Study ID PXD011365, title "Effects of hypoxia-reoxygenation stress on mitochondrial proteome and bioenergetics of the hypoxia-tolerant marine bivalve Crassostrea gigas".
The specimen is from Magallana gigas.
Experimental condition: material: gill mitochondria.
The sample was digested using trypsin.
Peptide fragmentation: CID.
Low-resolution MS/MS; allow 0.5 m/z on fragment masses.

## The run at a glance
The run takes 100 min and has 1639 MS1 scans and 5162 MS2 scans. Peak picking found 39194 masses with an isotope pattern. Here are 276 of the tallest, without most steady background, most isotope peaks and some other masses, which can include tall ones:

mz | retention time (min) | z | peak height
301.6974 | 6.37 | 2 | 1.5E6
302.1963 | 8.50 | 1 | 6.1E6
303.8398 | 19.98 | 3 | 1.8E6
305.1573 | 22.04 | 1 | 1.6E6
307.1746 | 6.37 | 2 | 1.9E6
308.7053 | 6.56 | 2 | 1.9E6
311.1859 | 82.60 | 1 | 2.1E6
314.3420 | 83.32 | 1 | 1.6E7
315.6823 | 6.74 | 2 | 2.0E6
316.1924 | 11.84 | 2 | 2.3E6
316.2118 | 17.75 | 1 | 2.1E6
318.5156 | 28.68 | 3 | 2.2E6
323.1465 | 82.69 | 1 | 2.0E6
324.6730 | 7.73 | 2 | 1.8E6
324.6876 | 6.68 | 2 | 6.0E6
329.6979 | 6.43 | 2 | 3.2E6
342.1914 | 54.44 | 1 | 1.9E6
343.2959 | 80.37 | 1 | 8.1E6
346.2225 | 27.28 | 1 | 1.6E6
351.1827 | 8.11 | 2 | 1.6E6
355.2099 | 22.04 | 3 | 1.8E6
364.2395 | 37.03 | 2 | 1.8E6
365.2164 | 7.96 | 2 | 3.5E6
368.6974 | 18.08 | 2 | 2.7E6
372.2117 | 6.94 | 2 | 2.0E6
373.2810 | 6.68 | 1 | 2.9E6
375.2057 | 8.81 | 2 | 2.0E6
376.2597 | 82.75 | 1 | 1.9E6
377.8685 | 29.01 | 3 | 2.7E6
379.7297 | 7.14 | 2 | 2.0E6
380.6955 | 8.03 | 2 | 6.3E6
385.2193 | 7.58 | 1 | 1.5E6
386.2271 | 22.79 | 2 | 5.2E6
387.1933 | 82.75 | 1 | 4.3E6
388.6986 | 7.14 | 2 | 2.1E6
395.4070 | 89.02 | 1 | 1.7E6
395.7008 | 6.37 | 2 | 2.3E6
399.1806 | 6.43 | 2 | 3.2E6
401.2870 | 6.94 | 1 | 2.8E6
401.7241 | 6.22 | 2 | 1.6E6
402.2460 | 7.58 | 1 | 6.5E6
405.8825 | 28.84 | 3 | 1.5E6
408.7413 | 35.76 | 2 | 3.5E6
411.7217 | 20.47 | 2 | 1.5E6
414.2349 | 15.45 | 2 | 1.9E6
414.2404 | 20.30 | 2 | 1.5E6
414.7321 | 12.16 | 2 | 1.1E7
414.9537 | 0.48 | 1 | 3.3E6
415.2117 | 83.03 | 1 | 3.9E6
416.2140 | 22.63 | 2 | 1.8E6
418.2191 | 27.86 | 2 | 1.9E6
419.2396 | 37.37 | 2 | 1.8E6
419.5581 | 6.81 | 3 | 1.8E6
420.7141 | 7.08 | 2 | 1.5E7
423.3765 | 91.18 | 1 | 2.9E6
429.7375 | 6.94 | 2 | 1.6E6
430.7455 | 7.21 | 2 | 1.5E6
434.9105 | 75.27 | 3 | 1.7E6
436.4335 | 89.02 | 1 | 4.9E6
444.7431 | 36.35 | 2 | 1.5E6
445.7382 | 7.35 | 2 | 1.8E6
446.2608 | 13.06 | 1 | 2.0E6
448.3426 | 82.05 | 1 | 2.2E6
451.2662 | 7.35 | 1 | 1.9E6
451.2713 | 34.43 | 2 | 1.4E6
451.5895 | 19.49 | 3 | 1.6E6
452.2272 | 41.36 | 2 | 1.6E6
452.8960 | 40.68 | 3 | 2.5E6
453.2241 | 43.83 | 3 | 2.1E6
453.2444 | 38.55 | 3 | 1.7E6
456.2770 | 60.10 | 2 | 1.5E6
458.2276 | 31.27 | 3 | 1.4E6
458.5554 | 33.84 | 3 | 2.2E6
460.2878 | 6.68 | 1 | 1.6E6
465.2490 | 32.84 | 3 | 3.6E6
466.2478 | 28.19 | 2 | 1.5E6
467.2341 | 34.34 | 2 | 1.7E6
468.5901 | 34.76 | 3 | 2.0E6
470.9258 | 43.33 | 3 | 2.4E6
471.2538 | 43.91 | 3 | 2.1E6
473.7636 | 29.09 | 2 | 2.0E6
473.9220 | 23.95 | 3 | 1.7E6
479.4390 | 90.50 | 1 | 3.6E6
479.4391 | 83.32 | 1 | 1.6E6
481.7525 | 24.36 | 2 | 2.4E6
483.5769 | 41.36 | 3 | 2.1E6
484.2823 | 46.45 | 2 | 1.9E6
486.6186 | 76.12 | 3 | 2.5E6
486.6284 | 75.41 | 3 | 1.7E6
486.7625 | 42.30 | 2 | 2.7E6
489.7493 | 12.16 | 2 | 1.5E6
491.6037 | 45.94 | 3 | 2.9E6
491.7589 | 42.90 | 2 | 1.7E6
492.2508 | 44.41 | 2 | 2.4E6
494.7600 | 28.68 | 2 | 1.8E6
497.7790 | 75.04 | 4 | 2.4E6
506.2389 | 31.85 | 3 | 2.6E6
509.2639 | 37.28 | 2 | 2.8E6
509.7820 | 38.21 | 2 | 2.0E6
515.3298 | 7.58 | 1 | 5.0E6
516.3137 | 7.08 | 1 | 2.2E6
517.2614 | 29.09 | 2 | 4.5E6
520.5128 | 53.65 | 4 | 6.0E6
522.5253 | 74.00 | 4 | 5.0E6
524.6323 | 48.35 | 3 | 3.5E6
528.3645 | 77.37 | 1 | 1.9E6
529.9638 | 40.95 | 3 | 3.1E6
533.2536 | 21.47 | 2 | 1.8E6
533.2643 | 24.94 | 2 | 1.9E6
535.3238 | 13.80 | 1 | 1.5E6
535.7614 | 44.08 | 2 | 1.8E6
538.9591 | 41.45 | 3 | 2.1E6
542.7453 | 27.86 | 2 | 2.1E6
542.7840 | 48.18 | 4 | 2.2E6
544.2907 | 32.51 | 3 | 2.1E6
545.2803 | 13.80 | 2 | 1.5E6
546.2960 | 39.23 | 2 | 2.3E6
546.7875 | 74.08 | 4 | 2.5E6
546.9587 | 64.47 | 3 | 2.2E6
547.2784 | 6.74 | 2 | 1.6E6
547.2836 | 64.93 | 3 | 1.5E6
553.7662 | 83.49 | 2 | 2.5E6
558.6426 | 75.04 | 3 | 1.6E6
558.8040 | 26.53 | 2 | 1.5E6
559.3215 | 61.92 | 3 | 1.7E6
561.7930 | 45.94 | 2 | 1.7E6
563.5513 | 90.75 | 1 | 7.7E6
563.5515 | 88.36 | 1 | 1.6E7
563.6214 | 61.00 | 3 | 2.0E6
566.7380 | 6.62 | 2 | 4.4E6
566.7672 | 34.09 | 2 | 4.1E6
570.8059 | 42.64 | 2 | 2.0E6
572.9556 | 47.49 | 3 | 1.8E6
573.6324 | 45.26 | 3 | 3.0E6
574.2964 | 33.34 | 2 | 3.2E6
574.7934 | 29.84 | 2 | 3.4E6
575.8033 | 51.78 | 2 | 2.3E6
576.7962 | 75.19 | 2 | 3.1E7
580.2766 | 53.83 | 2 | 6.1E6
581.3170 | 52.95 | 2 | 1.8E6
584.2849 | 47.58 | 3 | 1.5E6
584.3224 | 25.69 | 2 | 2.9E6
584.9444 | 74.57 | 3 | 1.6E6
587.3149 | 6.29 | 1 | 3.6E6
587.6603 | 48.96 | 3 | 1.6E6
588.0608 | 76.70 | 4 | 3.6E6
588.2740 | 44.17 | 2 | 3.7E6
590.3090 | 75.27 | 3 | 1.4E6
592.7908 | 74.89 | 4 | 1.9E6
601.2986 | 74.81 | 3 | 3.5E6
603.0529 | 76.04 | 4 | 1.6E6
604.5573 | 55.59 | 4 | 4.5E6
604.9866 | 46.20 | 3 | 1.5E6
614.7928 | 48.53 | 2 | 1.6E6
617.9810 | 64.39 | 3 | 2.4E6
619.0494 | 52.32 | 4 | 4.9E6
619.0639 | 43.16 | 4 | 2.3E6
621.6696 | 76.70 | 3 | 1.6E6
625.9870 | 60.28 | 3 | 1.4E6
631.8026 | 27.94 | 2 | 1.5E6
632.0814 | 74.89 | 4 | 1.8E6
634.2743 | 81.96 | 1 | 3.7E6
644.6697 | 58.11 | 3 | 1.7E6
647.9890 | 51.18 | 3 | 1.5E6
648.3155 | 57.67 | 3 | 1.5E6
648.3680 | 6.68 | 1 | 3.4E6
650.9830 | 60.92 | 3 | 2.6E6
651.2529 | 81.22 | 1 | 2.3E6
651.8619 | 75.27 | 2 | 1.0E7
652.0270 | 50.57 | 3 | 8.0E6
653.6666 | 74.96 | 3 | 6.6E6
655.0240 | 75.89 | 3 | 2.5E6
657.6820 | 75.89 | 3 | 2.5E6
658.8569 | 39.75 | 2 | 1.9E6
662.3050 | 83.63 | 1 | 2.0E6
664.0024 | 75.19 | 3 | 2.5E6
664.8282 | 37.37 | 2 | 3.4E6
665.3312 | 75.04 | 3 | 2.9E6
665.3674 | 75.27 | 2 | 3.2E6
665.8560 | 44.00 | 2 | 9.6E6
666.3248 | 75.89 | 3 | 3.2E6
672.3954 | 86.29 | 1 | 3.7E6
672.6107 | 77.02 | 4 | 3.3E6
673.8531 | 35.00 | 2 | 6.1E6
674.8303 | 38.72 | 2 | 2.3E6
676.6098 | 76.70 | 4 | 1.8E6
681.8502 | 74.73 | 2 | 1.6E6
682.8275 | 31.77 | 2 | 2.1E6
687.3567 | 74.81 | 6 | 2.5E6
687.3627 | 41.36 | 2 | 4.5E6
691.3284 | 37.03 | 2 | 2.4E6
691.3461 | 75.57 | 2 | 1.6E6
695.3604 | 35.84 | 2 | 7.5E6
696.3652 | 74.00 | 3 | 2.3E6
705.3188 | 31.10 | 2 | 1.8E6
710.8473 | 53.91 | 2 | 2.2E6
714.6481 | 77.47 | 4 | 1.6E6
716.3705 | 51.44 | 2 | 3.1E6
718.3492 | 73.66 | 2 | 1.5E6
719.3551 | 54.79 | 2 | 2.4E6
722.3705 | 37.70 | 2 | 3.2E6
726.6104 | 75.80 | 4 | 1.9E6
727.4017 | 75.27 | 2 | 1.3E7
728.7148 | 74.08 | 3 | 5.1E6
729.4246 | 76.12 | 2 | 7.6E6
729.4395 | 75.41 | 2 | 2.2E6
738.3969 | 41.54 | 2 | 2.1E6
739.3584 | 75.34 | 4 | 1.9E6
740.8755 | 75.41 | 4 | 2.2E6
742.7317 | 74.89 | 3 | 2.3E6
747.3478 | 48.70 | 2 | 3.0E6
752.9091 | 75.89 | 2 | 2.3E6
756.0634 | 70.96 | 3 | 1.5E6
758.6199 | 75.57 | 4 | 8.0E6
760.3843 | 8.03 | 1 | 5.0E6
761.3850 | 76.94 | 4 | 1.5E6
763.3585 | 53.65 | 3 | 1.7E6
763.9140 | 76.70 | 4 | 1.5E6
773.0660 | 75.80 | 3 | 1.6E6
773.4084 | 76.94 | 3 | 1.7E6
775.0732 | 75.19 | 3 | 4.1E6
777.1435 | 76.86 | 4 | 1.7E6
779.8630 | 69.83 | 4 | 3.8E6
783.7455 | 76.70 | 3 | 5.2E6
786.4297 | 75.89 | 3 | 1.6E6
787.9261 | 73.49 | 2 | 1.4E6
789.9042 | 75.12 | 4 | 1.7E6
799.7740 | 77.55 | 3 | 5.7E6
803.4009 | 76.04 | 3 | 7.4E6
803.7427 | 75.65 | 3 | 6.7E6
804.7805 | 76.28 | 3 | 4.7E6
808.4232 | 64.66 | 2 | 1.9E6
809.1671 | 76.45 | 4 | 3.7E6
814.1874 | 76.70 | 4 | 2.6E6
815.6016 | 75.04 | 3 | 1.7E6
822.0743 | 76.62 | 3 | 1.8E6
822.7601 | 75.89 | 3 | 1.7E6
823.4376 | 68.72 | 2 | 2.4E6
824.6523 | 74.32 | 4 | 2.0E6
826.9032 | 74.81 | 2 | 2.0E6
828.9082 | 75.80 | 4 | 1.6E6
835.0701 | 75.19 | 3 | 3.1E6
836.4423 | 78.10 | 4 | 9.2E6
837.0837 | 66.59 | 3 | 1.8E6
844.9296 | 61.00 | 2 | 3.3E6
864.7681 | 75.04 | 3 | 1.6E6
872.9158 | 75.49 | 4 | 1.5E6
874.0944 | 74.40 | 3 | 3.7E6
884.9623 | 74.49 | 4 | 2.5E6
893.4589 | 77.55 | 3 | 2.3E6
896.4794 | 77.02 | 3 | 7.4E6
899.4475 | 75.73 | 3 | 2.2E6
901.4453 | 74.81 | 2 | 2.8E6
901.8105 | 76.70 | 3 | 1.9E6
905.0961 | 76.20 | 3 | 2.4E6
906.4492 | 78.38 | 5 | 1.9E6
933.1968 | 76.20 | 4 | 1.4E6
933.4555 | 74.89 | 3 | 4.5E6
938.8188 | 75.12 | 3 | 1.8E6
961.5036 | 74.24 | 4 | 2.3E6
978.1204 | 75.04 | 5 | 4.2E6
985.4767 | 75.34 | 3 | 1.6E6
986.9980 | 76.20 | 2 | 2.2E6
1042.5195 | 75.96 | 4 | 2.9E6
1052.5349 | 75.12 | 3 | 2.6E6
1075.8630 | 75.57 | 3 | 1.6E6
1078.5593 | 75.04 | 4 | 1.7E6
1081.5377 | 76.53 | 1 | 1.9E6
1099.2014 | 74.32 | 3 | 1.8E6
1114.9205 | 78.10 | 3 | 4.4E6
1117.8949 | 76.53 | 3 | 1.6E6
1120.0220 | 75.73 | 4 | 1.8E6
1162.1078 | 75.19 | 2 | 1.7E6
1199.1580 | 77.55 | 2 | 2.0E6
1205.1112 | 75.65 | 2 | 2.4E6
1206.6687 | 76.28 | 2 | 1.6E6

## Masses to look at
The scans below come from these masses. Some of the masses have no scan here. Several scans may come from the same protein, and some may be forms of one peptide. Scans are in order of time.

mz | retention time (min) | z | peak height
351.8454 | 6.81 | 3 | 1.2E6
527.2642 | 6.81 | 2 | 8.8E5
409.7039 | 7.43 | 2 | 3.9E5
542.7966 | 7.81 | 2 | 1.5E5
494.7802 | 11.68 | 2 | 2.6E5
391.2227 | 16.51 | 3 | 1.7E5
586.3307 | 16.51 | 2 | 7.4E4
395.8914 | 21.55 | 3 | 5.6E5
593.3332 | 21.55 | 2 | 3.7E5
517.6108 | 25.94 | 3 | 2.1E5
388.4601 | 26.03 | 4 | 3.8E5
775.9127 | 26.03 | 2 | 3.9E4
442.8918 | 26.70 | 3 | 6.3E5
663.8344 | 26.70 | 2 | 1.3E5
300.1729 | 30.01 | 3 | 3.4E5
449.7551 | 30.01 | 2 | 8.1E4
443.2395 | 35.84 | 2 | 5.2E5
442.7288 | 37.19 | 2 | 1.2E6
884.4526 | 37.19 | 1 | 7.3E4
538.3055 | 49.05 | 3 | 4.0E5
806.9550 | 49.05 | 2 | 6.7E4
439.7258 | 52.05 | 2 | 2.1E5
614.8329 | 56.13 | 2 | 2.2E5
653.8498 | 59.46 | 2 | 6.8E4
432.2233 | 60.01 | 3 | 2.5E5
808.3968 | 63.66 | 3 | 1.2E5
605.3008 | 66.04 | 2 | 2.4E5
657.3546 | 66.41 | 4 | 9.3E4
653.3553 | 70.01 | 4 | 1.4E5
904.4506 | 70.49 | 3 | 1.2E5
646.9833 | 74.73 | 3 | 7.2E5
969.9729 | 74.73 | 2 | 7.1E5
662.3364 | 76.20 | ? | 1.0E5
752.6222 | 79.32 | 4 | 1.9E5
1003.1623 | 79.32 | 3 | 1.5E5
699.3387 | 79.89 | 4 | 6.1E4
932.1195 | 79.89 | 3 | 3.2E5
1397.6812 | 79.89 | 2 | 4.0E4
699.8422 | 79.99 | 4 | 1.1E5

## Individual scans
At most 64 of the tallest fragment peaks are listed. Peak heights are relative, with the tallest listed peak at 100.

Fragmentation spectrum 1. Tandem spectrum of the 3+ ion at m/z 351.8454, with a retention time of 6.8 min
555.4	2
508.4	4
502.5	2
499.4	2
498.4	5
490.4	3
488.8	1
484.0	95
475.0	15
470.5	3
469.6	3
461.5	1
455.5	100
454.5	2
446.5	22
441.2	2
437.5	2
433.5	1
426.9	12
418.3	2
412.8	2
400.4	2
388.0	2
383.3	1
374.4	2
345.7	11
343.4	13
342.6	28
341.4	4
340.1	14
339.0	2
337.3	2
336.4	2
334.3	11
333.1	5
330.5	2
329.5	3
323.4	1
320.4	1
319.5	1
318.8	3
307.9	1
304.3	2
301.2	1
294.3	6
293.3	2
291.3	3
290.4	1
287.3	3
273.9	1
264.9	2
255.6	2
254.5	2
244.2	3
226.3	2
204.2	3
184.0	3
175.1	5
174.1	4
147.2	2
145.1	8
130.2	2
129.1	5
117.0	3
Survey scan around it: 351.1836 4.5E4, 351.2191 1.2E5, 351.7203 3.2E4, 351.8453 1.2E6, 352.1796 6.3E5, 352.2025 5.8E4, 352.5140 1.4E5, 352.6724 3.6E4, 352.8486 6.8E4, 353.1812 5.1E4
Candidate: SGGSEKYTPK
Est. probability: 0.99
Source protein: Sushi, von Willebrand factor type A, EGF and pentraxin domain-containing protein 1 (A0A8W8JQB4, Magallana gigas)
Fragment annotation: y(1) 147.2, y(2) 244.2, y(4) 508.4, y(5)²⁺ 318.8, y(7)²⁺ 426.9, y(8)²⁺ 455.5, y(9)²⁺ 484.0, b(2) 145.1, y(4)-H2O 490.4, y(8)-H2O²⁺ 446.5, y(9)-H2O²⁺ 475.0, a(2) 117.0, a(3) 174.1

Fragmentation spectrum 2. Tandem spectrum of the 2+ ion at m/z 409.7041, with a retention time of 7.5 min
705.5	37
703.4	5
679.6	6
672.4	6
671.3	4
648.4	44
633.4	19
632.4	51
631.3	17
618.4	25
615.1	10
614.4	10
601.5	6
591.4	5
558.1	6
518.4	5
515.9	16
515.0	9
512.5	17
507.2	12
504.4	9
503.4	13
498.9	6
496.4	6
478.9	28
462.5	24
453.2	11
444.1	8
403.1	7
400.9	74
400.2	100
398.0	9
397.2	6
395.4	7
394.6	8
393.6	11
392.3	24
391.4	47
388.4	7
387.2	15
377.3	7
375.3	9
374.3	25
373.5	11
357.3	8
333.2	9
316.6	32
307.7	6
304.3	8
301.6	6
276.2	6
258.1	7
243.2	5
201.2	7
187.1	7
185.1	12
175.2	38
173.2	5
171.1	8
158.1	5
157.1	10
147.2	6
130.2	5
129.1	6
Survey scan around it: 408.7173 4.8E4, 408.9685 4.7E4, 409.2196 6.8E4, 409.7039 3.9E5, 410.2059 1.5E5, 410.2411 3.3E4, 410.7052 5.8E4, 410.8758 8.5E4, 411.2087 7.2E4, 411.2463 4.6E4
Candidate: unknown

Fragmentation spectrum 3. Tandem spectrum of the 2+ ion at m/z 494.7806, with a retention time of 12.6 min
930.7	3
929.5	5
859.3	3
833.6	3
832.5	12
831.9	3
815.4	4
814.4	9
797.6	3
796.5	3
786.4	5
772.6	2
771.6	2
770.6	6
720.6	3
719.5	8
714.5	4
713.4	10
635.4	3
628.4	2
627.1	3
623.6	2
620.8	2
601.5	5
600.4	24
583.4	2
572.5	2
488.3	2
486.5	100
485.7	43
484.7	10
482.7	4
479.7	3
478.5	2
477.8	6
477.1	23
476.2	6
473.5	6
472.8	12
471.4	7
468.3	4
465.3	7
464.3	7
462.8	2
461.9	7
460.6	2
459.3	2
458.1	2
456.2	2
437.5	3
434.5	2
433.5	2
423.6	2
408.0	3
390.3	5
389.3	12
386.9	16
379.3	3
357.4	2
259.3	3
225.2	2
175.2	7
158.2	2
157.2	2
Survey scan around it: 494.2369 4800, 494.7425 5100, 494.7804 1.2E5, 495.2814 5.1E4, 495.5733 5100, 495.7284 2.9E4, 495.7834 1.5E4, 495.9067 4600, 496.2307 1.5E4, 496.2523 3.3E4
Candidate: RLSNEITR
Est. probability: 0.99
Source protein: Sushi, von Willebrand factor type A, EGF and pentraxin domain-containing protein 1 (A0A8W8JQB4, Magallana gigas)
Fragment annotation: y(1) 175.2, y(3) 389.3, y(6) 719.5, y(7) 832.5, b(4) 471.4, b(5) 600.4, b(6) 713.4, b(7) 814.4, y(1)-H2O 157.2, y(1)-NH3 158.2, b(5)-NH3 583.4, b(7)-H2O 796.5, parent-H2O²⁺ 485.7, y(3)+i 390.3, b(5)+i 601.5, b(6)+i 714.5, y(6)+i 720.6, b(7)+i 815.4, y(7)+i 833.6

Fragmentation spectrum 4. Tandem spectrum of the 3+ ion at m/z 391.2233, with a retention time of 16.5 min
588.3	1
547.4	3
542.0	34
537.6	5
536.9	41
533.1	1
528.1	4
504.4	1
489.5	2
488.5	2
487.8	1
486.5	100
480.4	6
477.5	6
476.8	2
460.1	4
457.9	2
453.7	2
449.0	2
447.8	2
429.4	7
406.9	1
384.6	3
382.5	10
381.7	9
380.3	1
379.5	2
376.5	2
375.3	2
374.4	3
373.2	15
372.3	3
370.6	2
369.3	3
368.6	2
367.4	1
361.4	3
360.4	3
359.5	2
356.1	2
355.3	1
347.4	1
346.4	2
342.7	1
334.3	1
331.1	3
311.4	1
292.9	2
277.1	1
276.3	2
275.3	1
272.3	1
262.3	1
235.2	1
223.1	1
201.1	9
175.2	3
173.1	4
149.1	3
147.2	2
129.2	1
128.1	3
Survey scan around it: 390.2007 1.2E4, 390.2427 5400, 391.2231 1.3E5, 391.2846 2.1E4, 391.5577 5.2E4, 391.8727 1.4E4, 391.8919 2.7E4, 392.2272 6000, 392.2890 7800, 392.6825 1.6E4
Candidate: VTNLRVEGQR
Est. probability: 0.98
Source protein: NAD(P)H oxidase (H2O2-forming) (A0A8W8MSM9, Magallana gigas)
Fragment annotation: y(1) 175.2, y(3) 360.4, y(6)²⁺ 373.2, y(7)²⁺ 429.4, y(8)²⁺ 486.5, y(9)²⁺ 536.9, b(2) 201.1, b(5)²⁺ 292.9

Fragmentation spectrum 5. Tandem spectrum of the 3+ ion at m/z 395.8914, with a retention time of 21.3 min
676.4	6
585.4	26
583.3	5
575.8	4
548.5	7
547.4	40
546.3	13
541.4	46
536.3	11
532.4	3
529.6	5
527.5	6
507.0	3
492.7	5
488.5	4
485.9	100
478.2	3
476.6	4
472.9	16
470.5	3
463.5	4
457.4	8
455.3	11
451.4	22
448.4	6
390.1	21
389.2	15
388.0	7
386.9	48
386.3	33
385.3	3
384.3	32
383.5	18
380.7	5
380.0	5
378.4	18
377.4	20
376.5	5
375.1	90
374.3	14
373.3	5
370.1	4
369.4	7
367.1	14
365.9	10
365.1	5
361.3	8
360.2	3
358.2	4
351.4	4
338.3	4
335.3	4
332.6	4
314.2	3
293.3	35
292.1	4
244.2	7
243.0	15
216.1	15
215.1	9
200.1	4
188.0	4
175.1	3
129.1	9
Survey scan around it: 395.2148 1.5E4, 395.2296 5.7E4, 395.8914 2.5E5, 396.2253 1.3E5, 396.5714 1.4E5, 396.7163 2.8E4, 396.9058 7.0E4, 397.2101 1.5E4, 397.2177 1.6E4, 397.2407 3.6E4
Candidate: NTGEAKPISLR
Est. probability: 0.99
Source protein: a variant or close relative of Sushi, von Willebrand factor type A, EGF and pentraxin domain-containing protein 1 (A0A8W8JQB4, Magallana gigas)
Fragment annotation: y(1) 175.1, y(3) 375.1, y(5) 585.4, y(5)²⁺ 293.3, y(8)²⁺ 457.4, y(9)²⁺ 485.9, y(10)²⁺ 536.3, b(2) 216.1, parent-H2O³⁺ 390.1

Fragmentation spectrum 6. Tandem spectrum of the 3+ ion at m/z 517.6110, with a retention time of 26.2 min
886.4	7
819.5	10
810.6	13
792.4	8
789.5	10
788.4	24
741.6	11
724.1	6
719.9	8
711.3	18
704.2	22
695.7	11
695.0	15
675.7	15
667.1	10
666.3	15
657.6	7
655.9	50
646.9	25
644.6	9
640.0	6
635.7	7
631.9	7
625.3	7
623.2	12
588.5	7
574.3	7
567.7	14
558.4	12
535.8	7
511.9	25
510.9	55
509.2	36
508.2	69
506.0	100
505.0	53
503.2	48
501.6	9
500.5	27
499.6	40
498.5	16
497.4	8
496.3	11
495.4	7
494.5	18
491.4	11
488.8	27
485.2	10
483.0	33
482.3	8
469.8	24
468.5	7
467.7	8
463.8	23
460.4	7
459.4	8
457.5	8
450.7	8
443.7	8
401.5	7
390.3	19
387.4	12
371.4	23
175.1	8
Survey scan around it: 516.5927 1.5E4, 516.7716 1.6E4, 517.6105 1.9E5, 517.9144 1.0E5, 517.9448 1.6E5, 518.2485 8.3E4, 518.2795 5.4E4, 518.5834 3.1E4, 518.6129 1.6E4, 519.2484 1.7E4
Relative to scan 1, the neutral mass is about 497.30 Da heavier. Shifted by that mass, divided by the ion's charge: that scan's y(1) to 644.6 (y(5) here), y(2) to 741.6 (y(6) here), y(5)²⁺ to 567.7 (y(9)²⁺ here), y(7)²⁺ to 675.7 (y(11)²⁺ here), y(8)²⁺ to 704.2 (y(12)²⁺ here).
Candidate: SGGSEKYTPKEVLR
Est. probability: 0.99
Source protein: Sushi, von Willebrand factor type A, EGF and pentraxin domain-containing protein 1 (A0A8W8JQB4, Magallana gigas)
Fragment annotation: y(1) 175.1, y(3) 387.4, y(5) 644.6, y(6) 741.6, y(6)²⁺ 371.4, y(8)²⁺ 503.2, y(9)²⁺ 567.7, y(10)²⁺ 631.9, y(11)²⁺ 675.7, y(11)³⁺ 450.7, y(12)²⁺ 704.2, y(12)³⁺ 469.8, y(13)³⁺ 488.8, b(8) 810.6, b(8)-H2O 792.4

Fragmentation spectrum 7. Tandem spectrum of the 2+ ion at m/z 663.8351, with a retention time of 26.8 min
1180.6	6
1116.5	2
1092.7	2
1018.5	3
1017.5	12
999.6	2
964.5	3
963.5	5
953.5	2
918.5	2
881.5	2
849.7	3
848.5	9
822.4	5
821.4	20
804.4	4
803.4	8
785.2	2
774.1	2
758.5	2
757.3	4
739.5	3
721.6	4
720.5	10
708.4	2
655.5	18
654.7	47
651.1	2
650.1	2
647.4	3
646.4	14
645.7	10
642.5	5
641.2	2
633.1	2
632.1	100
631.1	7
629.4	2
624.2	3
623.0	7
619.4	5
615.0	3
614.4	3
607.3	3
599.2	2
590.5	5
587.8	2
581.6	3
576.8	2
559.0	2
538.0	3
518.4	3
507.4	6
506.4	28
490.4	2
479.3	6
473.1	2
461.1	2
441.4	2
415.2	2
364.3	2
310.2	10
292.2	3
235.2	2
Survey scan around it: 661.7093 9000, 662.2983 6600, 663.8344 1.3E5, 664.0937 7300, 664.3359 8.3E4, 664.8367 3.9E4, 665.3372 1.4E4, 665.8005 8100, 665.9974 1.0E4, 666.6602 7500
Candidate: M(+15.99)SEDKTIPVYK
Est. probability: 0.99
Source protein: Sushi, von Willebrand factor type A, EGF and pentraxin domain-containing protein 1 (A0A8W8JQB4, Magallana gigas)
Fragment annotation: y(2) 310.2, y(4) 506.4, y(5) 619.4, y(6) 720.5, y(7) 848.5, y(8) 963.5, y(9) 1092.7, b(3) 364.3, b(5) 607.3, b(6) 708.4, b(7) 821.4, b(8) 918.5, b(9) 1017.5, b(10) 1180.6, y(2)-H2O 292.2, b(4)-H2O 461.1, b(7)-H2O 803.4, parent-H2O²⁺ 654.7, y(4)+i 507.4, y(6)+i 721.6, b(7)+i 822.4, y(7)+i 849.7, y(8)+i 964.5, b(9)+i 1018.5

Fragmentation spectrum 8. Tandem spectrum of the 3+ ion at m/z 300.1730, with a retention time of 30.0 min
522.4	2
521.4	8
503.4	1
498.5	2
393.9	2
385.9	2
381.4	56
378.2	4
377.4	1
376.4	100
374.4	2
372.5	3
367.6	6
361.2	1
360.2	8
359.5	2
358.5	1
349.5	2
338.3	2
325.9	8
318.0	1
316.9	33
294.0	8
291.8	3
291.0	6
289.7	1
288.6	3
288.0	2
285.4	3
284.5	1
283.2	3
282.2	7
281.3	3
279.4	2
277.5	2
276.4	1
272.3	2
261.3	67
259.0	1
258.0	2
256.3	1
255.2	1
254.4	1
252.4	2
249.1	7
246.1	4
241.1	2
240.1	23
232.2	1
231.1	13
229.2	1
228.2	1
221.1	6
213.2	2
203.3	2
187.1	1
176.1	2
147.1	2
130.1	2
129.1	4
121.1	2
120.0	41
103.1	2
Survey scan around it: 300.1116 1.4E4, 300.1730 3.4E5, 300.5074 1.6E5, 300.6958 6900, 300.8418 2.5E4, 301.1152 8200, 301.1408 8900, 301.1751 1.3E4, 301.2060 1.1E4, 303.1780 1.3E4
Candidate: FTEFKVK
Est. probability: 0.99
Source protein: Sushi, von Willebrand factor type A, EGF and pentraxin domain-containing protein 1 (A0A8W8JQB4, Magallana gigas)
Fragment annotation: y(2) 246.1, y(4) 521.4, y(4)²⁺ 261.3, y(5)²⁺ 325.9, y(6)²⁺ 376.4, b(2) 249.1, b(3) 378.2, y(5)-H2O²⁺ 316.9, b(2)-H2O 231.1, b(3)-H2O 360.2, a(2) 221.1, imm(F) 120.0, b(3)-H2O+i 361.2, y(4)+i 522.4

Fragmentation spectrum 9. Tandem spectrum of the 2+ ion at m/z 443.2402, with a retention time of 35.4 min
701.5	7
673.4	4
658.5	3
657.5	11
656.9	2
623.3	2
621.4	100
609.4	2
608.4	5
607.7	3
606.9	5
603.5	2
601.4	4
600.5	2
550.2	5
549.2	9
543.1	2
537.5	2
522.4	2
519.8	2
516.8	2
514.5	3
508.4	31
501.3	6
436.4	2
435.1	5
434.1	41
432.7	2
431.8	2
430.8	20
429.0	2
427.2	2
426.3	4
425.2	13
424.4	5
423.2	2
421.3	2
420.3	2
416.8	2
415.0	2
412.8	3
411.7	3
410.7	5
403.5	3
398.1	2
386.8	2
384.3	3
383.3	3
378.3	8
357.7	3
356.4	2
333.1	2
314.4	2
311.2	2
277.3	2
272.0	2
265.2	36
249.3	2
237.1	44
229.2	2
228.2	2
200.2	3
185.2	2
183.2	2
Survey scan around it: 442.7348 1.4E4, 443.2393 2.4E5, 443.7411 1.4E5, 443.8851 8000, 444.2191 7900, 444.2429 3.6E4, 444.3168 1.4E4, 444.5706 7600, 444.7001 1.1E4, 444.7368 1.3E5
Candidate: no reliable match

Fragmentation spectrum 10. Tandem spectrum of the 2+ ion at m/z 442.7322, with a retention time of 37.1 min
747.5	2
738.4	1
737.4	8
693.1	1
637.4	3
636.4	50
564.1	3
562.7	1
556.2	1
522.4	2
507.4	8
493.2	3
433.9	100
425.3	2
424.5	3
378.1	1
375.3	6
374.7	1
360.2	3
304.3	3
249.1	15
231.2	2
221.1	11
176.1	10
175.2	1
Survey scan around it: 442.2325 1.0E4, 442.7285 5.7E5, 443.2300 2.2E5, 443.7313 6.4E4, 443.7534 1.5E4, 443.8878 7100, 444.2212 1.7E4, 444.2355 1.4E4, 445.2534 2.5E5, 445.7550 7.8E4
Candidate: FTEFNVK
Est. probability: 0.95
Source protein: a variant or close relative of Sushi, von Willebrand factor type A, EGF and pentraxin domain-containing protein 1 (A0A8W8JQB4, Magallana gigas)
Fragment annotation: y(4) 507.4, y(5) 636.4, y(6) 737.4, b(2) 249.1, b(3) 378.1, b(6) 738.4, b(2)-H2O 231.2, a(2) 221.1, parent-H2O²⁺ 433.9, y(5)+i 637.4

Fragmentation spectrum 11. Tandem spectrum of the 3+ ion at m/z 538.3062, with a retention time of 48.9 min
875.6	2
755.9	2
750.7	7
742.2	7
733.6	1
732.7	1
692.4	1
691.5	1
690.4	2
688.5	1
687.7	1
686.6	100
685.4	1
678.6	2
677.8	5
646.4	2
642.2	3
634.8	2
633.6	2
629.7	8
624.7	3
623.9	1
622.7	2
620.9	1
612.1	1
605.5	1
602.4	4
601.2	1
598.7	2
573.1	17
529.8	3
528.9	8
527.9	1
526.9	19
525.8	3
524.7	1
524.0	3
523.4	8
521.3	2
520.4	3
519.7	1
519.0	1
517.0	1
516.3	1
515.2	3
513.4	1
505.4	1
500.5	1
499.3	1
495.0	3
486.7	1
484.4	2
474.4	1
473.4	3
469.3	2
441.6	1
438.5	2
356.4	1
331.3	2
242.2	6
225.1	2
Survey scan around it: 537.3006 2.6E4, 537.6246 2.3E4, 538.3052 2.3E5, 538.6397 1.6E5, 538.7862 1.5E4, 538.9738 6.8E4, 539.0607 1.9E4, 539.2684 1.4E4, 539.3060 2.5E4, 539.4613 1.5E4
Candidate: LQNLVRENLSDIAK
Est. probability: 0.99
Source protein: methylmalonate-semialdehyde dehydrogenase (CoA acylating) (CGI_10016140, K1R252, Magallana gigas)
Fragment annotation: y(3) 331.3, y(9)²⁺ 523.4, y(10)²⁺ 573.1, y(11)²⁺ 629.7, y(12)²⁺ 686.6, y(13)²⁺ 750.7, b(2) 242.2, b(11)²⁺ 642.2, b(2)-NH3 225.1

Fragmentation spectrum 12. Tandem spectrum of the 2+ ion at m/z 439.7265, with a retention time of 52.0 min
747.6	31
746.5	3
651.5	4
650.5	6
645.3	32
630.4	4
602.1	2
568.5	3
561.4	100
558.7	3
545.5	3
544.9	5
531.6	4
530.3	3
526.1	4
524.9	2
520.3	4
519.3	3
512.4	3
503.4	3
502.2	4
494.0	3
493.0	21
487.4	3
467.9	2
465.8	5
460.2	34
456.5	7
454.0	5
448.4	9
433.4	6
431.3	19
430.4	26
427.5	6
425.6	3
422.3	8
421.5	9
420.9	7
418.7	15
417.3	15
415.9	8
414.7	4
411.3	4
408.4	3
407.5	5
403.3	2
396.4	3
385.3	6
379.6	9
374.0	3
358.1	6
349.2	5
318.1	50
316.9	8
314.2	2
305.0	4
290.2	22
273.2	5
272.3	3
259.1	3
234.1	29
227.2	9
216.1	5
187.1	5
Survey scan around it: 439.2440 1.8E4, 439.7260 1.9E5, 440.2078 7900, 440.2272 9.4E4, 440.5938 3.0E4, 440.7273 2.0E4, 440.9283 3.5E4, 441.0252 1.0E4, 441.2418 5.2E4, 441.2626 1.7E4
Candidate: MWLVDSK
Est. probability: 0.98
Source protein: Malic enzyme (A0A8W8JA78, Magallana gigas)
Fragment annotation: y(2) 234.1, y(3) 349.2, y(4) 448.4, y(5) 561.4, y(6) 747.6, b(2) 318.1, b(4) 530.3, b(5) 645.3, b(4)-H2O 512.4, a(2) 290.2, a(3) 403.3

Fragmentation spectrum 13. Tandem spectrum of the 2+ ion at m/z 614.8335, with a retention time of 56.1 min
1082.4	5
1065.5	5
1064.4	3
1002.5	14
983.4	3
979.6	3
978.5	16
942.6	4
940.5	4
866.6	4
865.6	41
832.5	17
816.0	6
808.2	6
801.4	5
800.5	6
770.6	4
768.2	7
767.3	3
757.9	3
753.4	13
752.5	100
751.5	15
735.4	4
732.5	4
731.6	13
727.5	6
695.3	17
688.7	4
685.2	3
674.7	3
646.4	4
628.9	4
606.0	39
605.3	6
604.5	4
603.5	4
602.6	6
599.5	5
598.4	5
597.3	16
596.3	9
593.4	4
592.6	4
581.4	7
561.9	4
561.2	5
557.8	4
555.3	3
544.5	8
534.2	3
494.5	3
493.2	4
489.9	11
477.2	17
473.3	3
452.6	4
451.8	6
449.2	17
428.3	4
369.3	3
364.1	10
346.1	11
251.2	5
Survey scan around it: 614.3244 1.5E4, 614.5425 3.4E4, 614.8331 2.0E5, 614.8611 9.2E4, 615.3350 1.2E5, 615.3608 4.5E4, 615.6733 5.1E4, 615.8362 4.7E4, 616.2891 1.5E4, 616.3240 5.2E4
Candidate: YSLIGNSFTVK
Est. probability: 0.99
Source protein: Plasminogen (A0A8W8I5I6, Magallana gigas)
Fragment annotation: y(5) 581.4, y(6) 695.3, y(7) 752.5, y(8) 865.6, y(9) 978.5, y(9)²⁺ 489.9, b(2) 251.2, b(3) 364.1, b(4) 477.2, b(5) 534.2, b(9) 983.4, b(10) 1082.4, b(3)-H2O 346.1, a(4) 449.2, parent-H2O²⁺ 606.0, y(7)+i 753.4, y(8)+i 866.6, y(9)+i 979.6

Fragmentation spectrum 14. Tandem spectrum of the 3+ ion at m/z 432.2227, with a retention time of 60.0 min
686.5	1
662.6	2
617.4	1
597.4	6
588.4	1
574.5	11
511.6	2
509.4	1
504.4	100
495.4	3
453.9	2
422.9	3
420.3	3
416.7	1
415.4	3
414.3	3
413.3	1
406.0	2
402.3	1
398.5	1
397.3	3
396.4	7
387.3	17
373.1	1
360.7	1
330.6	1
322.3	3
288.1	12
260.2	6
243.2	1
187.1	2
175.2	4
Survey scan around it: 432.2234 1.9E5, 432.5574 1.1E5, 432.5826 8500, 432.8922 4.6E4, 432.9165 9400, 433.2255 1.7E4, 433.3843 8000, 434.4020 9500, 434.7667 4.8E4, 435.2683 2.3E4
Candidate: TWTDAIREFR
Est. probability: 0.98
Source protein: NAD(P)H oxidase (H2O2-forming) (A0A8W8MSM9, Magallana gigas)
Fragment annotation: y(1) 175.2, y(2) 322.3, y(6)²⁺ 396.4, y(7)²⁺ 453.9, y(9)²⁺ 597.4, b(7)²⁺ 422.9, y(6)-H2O²⁺ 387.3, y(8)-H2O²⁺ 495.4, a(2) 260.2, b(2) or b(5)²⁺ 288.1, y(8)²⁺ or b(4) 504.4

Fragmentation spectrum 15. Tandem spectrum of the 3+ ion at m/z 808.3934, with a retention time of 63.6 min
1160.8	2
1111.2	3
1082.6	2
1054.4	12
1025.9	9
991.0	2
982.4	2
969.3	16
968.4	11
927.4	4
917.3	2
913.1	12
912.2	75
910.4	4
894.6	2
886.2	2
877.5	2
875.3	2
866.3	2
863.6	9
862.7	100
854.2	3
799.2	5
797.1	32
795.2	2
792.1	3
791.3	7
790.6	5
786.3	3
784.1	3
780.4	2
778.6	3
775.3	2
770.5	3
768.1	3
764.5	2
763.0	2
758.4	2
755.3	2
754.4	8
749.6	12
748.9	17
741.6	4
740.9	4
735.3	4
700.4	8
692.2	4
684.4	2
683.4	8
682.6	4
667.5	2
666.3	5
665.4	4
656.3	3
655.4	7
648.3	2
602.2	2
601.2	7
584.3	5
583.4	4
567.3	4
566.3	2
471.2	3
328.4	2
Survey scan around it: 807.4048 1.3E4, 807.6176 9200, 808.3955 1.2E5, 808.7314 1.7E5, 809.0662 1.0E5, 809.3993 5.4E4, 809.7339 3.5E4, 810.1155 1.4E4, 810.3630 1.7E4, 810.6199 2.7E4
Candidate: DSNGNLVNINNADIQADPFVHR
Est. probability: 0.99
Source protein: NAD(P)H oxidase (H2O2-forming) (A0A8W8MSM9, Magallana gigas)
Fragment annotation: y(5) 655.4, y(6) 770.5, y(9) 1082.6, y(13)²⁺ 748.9, y(15)²⁺ 862.7, y(16)²⁺ 912.2, y(17)²⁺ 968.4, y(18)²⁺ 1025.9, y(19)²⁺ 1054.4, y(20)²⁺ 1111.2, b(6) 601.2, b(7) 700.4, b(9) 927.4, b(5)-NH3 471.2, b(9)-NH3 910.4, b(6)+i 602.2, y(5)+i 656.3

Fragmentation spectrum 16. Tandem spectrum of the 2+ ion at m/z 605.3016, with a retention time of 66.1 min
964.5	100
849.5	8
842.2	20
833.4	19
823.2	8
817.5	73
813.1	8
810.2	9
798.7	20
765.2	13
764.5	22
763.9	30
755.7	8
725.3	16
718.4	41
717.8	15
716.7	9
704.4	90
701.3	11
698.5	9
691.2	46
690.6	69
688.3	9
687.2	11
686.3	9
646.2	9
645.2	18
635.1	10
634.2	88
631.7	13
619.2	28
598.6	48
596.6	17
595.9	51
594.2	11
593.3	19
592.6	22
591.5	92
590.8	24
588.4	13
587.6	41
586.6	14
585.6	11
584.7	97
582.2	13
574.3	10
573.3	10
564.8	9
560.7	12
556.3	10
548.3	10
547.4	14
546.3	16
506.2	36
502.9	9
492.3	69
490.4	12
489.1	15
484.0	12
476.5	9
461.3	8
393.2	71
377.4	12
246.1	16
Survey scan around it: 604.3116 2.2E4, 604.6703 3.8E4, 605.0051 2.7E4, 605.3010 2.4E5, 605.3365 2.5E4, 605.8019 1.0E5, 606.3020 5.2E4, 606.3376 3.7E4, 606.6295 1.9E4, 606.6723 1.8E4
Candidate: NMFLLVDSDR
Est. probability: 0.99
Source protein: NAD(P)H oxidase (H2O2-forming) (A0A8W8MSM9, Magallana gigas)
Fragment annotation: y(4) 492.3, y(5) 591.5, y(6) 704.4, y(7) 817.5, y(8) 964.5, b(2) 246.1, b(3) 393.2, b(4) 506.2, b(6) 718.4, b(7) 833.4, y(5)-H2O 573.3, y(6)-H2O 686.3, b(4)-NH3 489.1, parent-H2O²⁺ 595.9, y(5)+i 592.6

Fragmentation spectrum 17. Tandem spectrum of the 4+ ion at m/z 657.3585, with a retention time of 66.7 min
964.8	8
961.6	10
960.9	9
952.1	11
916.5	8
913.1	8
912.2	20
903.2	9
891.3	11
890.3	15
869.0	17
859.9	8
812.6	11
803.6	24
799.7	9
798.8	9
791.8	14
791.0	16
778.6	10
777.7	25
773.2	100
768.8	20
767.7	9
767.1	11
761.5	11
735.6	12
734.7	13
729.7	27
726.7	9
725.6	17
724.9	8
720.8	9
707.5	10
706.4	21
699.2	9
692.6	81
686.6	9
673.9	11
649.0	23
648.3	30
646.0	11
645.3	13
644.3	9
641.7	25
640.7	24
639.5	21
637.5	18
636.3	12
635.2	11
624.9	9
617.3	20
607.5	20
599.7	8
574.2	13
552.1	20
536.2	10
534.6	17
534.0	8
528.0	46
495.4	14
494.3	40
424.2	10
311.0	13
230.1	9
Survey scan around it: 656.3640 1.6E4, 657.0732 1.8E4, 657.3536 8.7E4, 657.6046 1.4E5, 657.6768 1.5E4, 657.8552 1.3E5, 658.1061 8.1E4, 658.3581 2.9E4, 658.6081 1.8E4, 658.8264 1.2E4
Candidate: YM(+15.99)LQPAKDQSTDGATLLAVLPIHK
Est. probability: 0.90
Source protein: G-protein coupled receptors family 3 profile domain-containing protein (A0A8W8K829, Magallana gigas)
Fragment annotation: y(4) 494.3, y(5) 607.5, y(6) 706.4, y(7) 777.7, y(14)²⁺ 724.9, y(15)²⁺ 768.8, y(20)³⁺ 692.6, y(22)³⁺ 773.2, b(2) 311.0, b(3) 424.2, b(4) 552.1, b(15)²⁺ 812.6, b(16)²⁺ 869.0, b(18)²⁺ 960.9, y(4)+i 495.4, y(6)+i 707.5, y(7)+i 778.6

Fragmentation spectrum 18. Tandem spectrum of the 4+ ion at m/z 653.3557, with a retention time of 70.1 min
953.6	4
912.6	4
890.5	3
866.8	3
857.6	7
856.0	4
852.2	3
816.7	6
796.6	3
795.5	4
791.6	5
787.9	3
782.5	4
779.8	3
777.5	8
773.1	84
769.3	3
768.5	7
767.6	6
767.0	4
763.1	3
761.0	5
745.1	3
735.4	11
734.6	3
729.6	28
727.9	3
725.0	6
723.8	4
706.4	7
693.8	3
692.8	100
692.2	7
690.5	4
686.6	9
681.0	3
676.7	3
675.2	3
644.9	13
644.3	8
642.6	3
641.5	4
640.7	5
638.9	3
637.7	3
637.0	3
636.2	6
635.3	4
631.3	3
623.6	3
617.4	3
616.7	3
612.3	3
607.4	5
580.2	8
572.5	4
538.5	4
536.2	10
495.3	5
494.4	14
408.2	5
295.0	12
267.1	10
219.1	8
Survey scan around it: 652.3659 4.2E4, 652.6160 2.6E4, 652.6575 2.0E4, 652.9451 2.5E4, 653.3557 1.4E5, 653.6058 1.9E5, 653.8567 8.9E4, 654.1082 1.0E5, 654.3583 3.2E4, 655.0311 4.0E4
Compared with scan 17, the neutral mass is about 16.01 Da lighter. The peaks in common include scan 17's y(4), y(5), y(6), y(7), y(14)²⁺, y(15)²⁺, y(20)³⁺ and y(22)³⁺. Moved by the same mass: scan 17's b(2) to 295.0, b(3) to 408.2, b(4) to 536.2.
Candidate: YMLQPAKDQSTDGATLLAVLPIHK
Est. probability: 0.99
Source protein: G-protein coupled receptors family 3 profile domain-containing protein (A0A8W8K829, Magallana gigas)
Fragment annotation: y(4) 494.4, y(5) 607.4, y(6) 706.4, y(7) 777.5, y(14)²⁺ 725.0, y(15)²⁺ 768.5, y(20)³⁺ 692.8, y(21)³⁺ 735.4, y(22)³⁺ 773.1, b(2) 295.0, b(3) 408.2, b(4) 536.2, a(2) or y(2)-NH3 267.1, y(4)+i 495.3

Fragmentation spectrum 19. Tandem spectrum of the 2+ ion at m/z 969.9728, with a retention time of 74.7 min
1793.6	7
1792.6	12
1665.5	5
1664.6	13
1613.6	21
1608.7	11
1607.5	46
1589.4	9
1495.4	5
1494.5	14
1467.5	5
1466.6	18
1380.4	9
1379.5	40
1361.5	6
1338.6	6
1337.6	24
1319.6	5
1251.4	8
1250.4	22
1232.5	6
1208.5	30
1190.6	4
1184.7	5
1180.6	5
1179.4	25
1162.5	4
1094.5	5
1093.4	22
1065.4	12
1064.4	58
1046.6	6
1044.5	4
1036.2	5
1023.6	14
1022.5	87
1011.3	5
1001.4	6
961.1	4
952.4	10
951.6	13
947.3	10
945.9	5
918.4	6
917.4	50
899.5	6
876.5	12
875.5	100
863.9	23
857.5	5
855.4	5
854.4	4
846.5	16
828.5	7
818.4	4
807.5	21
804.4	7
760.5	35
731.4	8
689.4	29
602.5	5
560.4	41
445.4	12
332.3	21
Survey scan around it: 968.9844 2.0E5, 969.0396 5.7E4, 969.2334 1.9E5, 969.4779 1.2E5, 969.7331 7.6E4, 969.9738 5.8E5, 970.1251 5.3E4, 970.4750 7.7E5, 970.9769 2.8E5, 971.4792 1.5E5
Candidate: VLIFEEDAFDAEDIGGAK
Est. probability: 0.99
Source protein: a variant or close relative of Sushi, von Willebrand factor type A, EGF and pentraxin domain-containing protein 1 (A0A8W8JQB4, Magallana gigas)
Fragment annotation: y(4) 332.3, y(6) 560.4, y(7) 689.4, y(8) 760.5, y(9) 875.5, y(10) 1022.5, y(11) 1093.4, y(12) 1208.5, y(13) 1337.6, y(14) 1466.6, y(15) 1613.6, y(15)²⁺ 807.5, y(16)²⁺ 863.9, b(5) 602.5, b(6) 731.4, b(7) 846.5, b(8) 917.4, b(9) 1064.4, b(10) 1179.4, b(11) 1250.4, b(12) 1379.5, b(13) 1494.5, b(14) 1607.5, b(15) 1664.6, b(17) 1792.6, y(9)-H2O 857.5, y(12)-H2O 1190.6, y(13)-H2O 1319.6, b(7)-H2O 828.5, b(8)-H2O 899.5, b(9)-H2O 1046.6, b(11)-H2O 1232.5, b(12)-H2O 1361.5, a(7) 818.4, y(5) or a(4) 445.4, parent-H2O²⁺ 961.1, y(9)+i 876.5, b(8)+i 918.4, y(10)+i 1023.6, b(9)+i 1065.4, y(11)+i 1094.5, b(10)+i 1180.6, b(11)+i 1251.4, y(13)+i 1338.6, b(12)+i 1380.4, y(14)+i 1467.5, b(13)+i 1495.4, b(14)+i 1608.7, b(15)+i 1665.5, b(17)+i 1793.6

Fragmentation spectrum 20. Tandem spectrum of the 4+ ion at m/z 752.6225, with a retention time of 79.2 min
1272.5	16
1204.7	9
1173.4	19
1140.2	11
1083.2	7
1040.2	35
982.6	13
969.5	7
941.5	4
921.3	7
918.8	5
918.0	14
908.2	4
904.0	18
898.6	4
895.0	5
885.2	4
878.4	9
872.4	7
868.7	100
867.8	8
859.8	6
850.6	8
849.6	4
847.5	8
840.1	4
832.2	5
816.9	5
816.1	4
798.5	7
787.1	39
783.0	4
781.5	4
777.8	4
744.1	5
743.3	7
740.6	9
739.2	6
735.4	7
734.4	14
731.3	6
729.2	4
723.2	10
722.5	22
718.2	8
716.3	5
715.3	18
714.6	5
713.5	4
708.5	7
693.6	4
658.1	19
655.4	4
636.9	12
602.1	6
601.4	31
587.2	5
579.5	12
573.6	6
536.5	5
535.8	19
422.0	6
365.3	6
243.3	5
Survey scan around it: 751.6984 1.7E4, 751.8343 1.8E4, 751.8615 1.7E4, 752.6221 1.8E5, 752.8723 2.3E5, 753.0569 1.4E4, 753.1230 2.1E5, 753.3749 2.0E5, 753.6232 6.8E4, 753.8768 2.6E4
Candidate: FVEPLETLDEVYEEIMDLLEDPRGR
Est. probability: 0.99
Source protein: Cytochrome b-c1 complex subunit 2, mitochondrial (A0A8W8MH45, Magallana gigas)
Fragment annotation: y(6) 729.2, y(9)²⁺ 535.8, y(10)²⁺ 601.4, y(11)²⁺ 658.1, y(12)²⁺ 722.5, y(13)²⁺ 787.1, y(14)²⁺ 868.7, y(14)³⁺ 579.5, y(15)²⁺ 918.0, y(16)²⁺ 982.6, y(17)²⁺ 1040.2, y(22)³⁺ 878.4, b(6) 715.3, b(10) 1173.4, b(11) 1272.5, b(11)²⁺ 636.9, b(12)²⁺ 718.2, b(14)²⁺ 847.5, b(15)²⁺ 904.0, b(16)²⁺ 969.5, b(19)²⁺ 1140.2, b(20)²⁺ 1204.7, b(6)+i 716.3

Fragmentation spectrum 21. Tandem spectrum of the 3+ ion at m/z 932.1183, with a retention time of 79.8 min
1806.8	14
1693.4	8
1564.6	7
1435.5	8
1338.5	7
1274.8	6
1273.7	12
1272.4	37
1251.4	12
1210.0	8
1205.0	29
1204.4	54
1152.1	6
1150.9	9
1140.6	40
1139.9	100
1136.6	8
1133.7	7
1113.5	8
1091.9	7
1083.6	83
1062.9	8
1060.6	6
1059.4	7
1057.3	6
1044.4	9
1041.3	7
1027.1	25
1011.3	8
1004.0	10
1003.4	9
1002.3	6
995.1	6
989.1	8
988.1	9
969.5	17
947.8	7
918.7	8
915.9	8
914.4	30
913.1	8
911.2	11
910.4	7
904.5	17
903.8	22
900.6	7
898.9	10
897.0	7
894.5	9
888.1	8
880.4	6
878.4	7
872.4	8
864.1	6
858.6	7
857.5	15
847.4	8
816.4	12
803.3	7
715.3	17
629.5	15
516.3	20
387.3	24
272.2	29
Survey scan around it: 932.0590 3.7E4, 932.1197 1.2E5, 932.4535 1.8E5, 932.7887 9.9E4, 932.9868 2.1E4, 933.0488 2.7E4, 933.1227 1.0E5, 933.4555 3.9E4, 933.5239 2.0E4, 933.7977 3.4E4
Against scan 20, the neutral mass is about 213.13 Da lighter. The peaks in common include scan 20's b(6), b(11), b(14)²⁺, b(15)²⁺, b(16)²⁺, b(19)²⁺ and b(20)²⁺. Shifted by that mass: scan 20's y(6) to 516.3 (y(4) here).
Candidate: FVEPLETLDEVYEEIMDLLEDPR
Est. probability: 0.99
Source protein: Cytochrome b-c1 complex subunit 2, mitochondrial (A0A8W8MH45, Magallana gigas)
Fragment annotation: y(2) 272.2, y(3) 387.3, y(4) 516.3, y(5) 629.5, y(7) 857.5, y(20)²⁺ 1210.0, b(6) 715.3, b(7) 816.4, b(9) 1044.4, b(11) 1272.4, b(12) 1435.5, b(13) 1564.6, b(14)²⁺ 847.4, b(15) 1806.8, b(15)²⁺ 903.8, b(16)²⁺ 969.5, b(17)²⁺ 1027.1, b(18)²⁺ 1083.6, b(19)²⁺ 1139.9, b(20)²⁺ 1204.4, y(7)+i 858.6

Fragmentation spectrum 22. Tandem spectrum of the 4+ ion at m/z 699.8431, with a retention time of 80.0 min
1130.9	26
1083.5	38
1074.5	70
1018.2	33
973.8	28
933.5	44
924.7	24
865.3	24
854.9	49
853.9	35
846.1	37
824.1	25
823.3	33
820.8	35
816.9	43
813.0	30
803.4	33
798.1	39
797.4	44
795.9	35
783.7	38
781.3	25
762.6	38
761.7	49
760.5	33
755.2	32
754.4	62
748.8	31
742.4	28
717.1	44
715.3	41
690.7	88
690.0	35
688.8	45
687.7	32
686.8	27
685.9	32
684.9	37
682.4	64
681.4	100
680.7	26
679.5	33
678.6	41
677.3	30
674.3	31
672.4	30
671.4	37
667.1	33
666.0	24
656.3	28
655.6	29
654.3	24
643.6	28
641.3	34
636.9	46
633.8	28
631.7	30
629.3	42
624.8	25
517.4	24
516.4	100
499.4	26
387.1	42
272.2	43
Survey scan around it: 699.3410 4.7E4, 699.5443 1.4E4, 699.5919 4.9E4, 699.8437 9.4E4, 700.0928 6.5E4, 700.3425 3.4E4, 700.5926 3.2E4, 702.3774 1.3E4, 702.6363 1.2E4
Candidate: FVEPLETLDEVYEEIMDLLEDPR at M+2
Est. probability: 0.90
Source protein: Cytochrome b-c1 complex subunit 2, mitochondrial (A0A8W8MH45, Magallana gigas)
Fragment annotation: y(2) 272.2, y(3) 387.1, y(4) 516.4, y(5) 629.3, y(6) 742.4, y(12)²⁺ 761.7, y(15)²⁺ 933.5, b(6) 715.3, b(11)²⁺ 636.9, b(18)²⁺ 1083.5, b(19)-H2O²⁺ 1130.9, y(4)+i 517.4

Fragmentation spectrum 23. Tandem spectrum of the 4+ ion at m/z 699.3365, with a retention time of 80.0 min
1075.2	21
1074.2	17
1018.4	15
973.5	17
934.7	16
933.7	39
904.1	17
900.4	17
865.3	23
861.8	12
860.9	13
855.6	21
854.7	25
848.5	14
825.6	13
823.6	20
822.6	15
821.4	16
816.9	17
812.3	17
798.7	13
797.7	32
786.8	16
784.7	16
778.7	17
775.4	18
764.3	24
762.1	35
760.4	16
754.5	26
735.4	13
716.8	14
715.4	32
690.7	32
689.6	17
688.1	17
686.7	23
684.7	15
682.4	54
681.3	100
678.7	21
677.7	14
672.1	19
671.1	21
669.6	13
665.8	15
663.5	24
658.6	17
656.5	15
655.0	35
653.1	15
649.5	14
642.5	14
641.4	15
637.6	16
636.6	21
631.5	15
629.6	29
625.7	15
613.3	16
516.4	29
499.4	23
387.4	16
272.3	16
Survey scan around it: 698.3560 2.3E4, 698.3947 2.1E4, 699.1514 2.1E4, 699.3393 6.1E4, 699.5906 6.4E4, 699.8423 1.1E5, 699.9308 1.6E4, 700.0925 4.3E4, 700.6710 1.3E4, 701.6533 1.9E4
Same neutral mass as scan 21, at another charge and at about the same time. Recurring here: that scan's b(6), b(15)²⁺, y(2), y(3), y(4) and y(5).
Candidate: FVEPLETLDEVYEEIMDLLEDPR
Est. probability: 0.90
Source protein: Cytochrome b-c1 complex subunit 2, mitochondrial (A0A8W8MH45, Magallana gigas)
Fragment annotation: y(2) 272.3, y(3) 387.4, y(4) 516.4, y(5) 629.6, y(12)²⁺ 762.1, y(15)²⁺ 933.7, b(6) 715.4, b(15)²⁺ 904.1

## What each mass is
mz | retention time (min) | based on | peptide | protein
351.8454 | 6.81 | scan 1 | SGGSEKYTPK | Sushi, von Willebrand factor type A, EGF and pentraxin domain-containing protein 1 (A0A8W8JQB4)
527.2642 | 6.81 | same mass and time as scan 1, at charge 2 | SGGSEKYTPK | Sushi, von Willebrand factor type A, EGF and pentraxin domain-containing protein 1 (A0A8W8JQB4)
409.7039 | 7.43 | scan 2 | unknown | -
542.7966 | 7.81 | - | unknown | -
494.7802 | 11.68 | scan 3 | RLSNEITR | Sushi, von Willebrand factor type A, EGF and pentraxin domain-containing protein 1 (A0A8W8JQB4)
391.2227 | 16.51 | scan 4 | VTNLRVEGQR | NAD(P)H oxidase (H2O2-forming) (A0A8W8MSM9)
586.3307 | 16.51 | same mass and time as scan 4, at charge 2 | VTNLRVEGQR | NAD(P)H oxidase (H2O2-forming) (A0A8W8MSM9)
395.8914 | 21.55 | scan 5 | NTGEAKPISLR | a variant or close relative of Sushi, von Willebrand factor type A, EGF and pentraxin domain-containing protein 1 (A0A8W8JQB4)
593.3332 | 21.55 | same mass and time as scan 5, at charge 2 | NTGEAKPISLR | a variant or close relative of Sushi, von Willebrand factor type A, EGF and pentraxin domain-containing protein 1 (A0A8W8JQB4)
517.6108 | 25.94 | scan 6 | SGGSEKYTPKEVLR | Sushi, von Willebrand factor type A, EGF and pentraxin domain-containing protein 1 (A0A8W8JQB4)
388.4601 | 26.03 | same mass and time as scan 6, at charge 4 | SGGSEKYTPKEVLR | Sushi, von Willebrand factor type A, EGF and pentraxin domain-containing protein 1 (A0A8W8JQB4)
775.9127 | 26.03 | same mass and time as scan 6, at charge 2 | SGGSEKYTPKEVLR | Sushi, von Willebrand factor type A, EGF and pentraxin domain-containing protein 1 (A0A8W8JQB4)
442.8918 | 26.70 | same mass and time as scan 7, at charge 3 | M(+15.99)SEDKTIPVYK | Sushi, von Willebrand factor type A, EGF and pentraxin domain-containing protein 1 (A0A8W8JQB4)
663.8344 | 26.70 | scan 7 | M(+15.99)SEDKTIPVYK | Sushi, von Willebrand factor type A, EGF and pentraxin domain-containing protein 1 (A0A8W8JQB4)
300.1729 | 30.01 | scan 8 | FTEFKVK | Sushi, von Willebrand factor type A, EGF and pentraxin domain-containing protein 1 (A0A8W8JQB4)
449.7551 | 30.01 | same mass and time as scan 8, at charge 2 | FTEFKVK | Sushi, von Willebrand factor type A, EGF and pentraxin domain-containing protein 1 (A0A8W8JQB4)
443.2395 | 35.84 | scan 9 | unknown | -
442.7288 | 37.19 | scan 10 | FTEFNVK | a variant or close relative of Sushi, von Willebrand factor type A, EGF and pentraxin domain-containing protein 1 (A0A8W8JQB4)
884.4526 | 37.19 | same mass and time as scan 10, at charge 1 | FTEFNVK | a variant or close relative of Sushi, von Willebrand factor type A, EGF and pentraxin domain-containing protein 1 (A0A8W8JQB4)
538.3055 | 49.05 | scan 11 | LQNLVRENLSDIAK | methylmalonate-semialdehyde dehydrogenase (CoA acylating) (K1R252)
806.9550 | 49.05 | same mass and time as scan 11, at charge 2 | LQNLVRENLSDIAK | methylmalonate-semialdehyde dehydrogenase (CoA acylating) (K1R252)
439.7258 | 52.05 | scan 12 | MWLVDSK | Malic enzyme (A0A8W8JA78)
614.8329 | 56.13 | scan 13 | YSLIGNSFTVK | Plasminogen (A0A8W8I5I6)
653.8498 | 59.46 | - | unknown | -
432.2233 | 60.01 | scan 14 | TWTDAIREFR | NAD(P)H oxidase (H2O2-forming) (A0A8W8MSM9)
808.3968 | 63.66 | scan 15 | DSNGNLVNINNADIQADPFVHR | NAD(P)H oxidase (H2O2-forming) (A0A8W8MSM9)
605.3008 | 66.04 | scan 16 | NMFLLVDSDR | NAD(P)H oxidase (H2O2-forming) (A0A8W8MSM9)
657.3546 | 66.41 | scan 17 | YM(+15.99)LQPAKDQSTDGATLLAVLPIHK | G-protein coupled receptors family 3 profile domain-containing protein (A0A8W8K829)
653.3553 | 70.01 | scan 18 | YMLQPAKDQSTDGATLLAVLPIHK | G-protein coupled receptors family 3 profile domain-containing protein (A0A8W8K829)
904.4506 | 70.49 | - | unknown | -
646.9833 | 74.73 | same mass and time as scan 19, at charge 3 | VLIFEEDAFDAEDIGGAK | a variant or close relative of Sushi, von Willebrand factor type A, EGF and pentraxin domain-containing protein 1 (A0A8W8JQB4)
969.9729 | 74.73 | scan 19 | VLIFEEDAFDAEDIGGAK | a variant or close relative of Sushi, von Willebrand factor type A, EGF and pentraxin domain-containing protein 1 (A0A8W8JQB4)
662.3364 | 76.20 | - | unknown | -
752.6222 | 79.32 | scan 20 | FVEPLETLDEVYEEIMDLLEDPRGR | Cytochrome b-c1 complex subunit 2, mitochondrial (A0A8W8MH45)
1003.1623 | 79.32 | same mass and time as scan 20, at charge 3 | FVEPLETLDEVYEEIMDLLEDPRGR | Cytochrome b-c1 complex subunit 2, mitochondrial (A0A8W8MH45)
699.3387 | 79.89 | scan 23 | FVEPLETLDEVYEEIMDLLEDPR | Cytochrome b-c1 complex subunit 2, mitochondrial (A0A8W8MH45)
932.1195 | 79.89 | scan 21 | FVEPLETLDEVYEEIMDLLEDPR | Cytochrome b-c1 complex subunit 2, mitochondrial (A0A8W8MH45)
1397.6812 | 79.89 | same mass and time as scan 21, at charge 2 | FVEPLETLDEVYEEIMDLLEDPR | Cytochrome b-c1 complex subunit 2, mitochondrial (A0A8W8MH45)
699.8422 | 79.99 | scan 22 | FVEPLETLDEVYEEIMDLLEDPR at M+2 | Cytochrome b-c1 complex subunit 2, mitochondrial (A0A8W8MH45)

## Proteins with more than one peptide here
- Scans 1, 3, 5, 6, 7, 8, 10 and 19: 8 peptides of Sushi, von Willebrand factor type A, EGF and pentraxin domain-containing protein 1 (A0A8W8JQB4, Magallana gigas) or of its close relatives.
- Scans 4, 14, 15 and 16: 4 peptides of NAD(P)H oxidase (H2O2-forming) (A0A8W8MSM9, Magallana gigas). These scans cover residues 190-199, 608-639 and 925-934 of its 1627 residues.
- Scans 20, 21, 22 and 23: 2 peptides of Cytochrome b-c1 complex subunit 2, mitochondrial (A0A8W8MH45, Magallana gigas). These scans cover residues 228-252 of its 484 residues.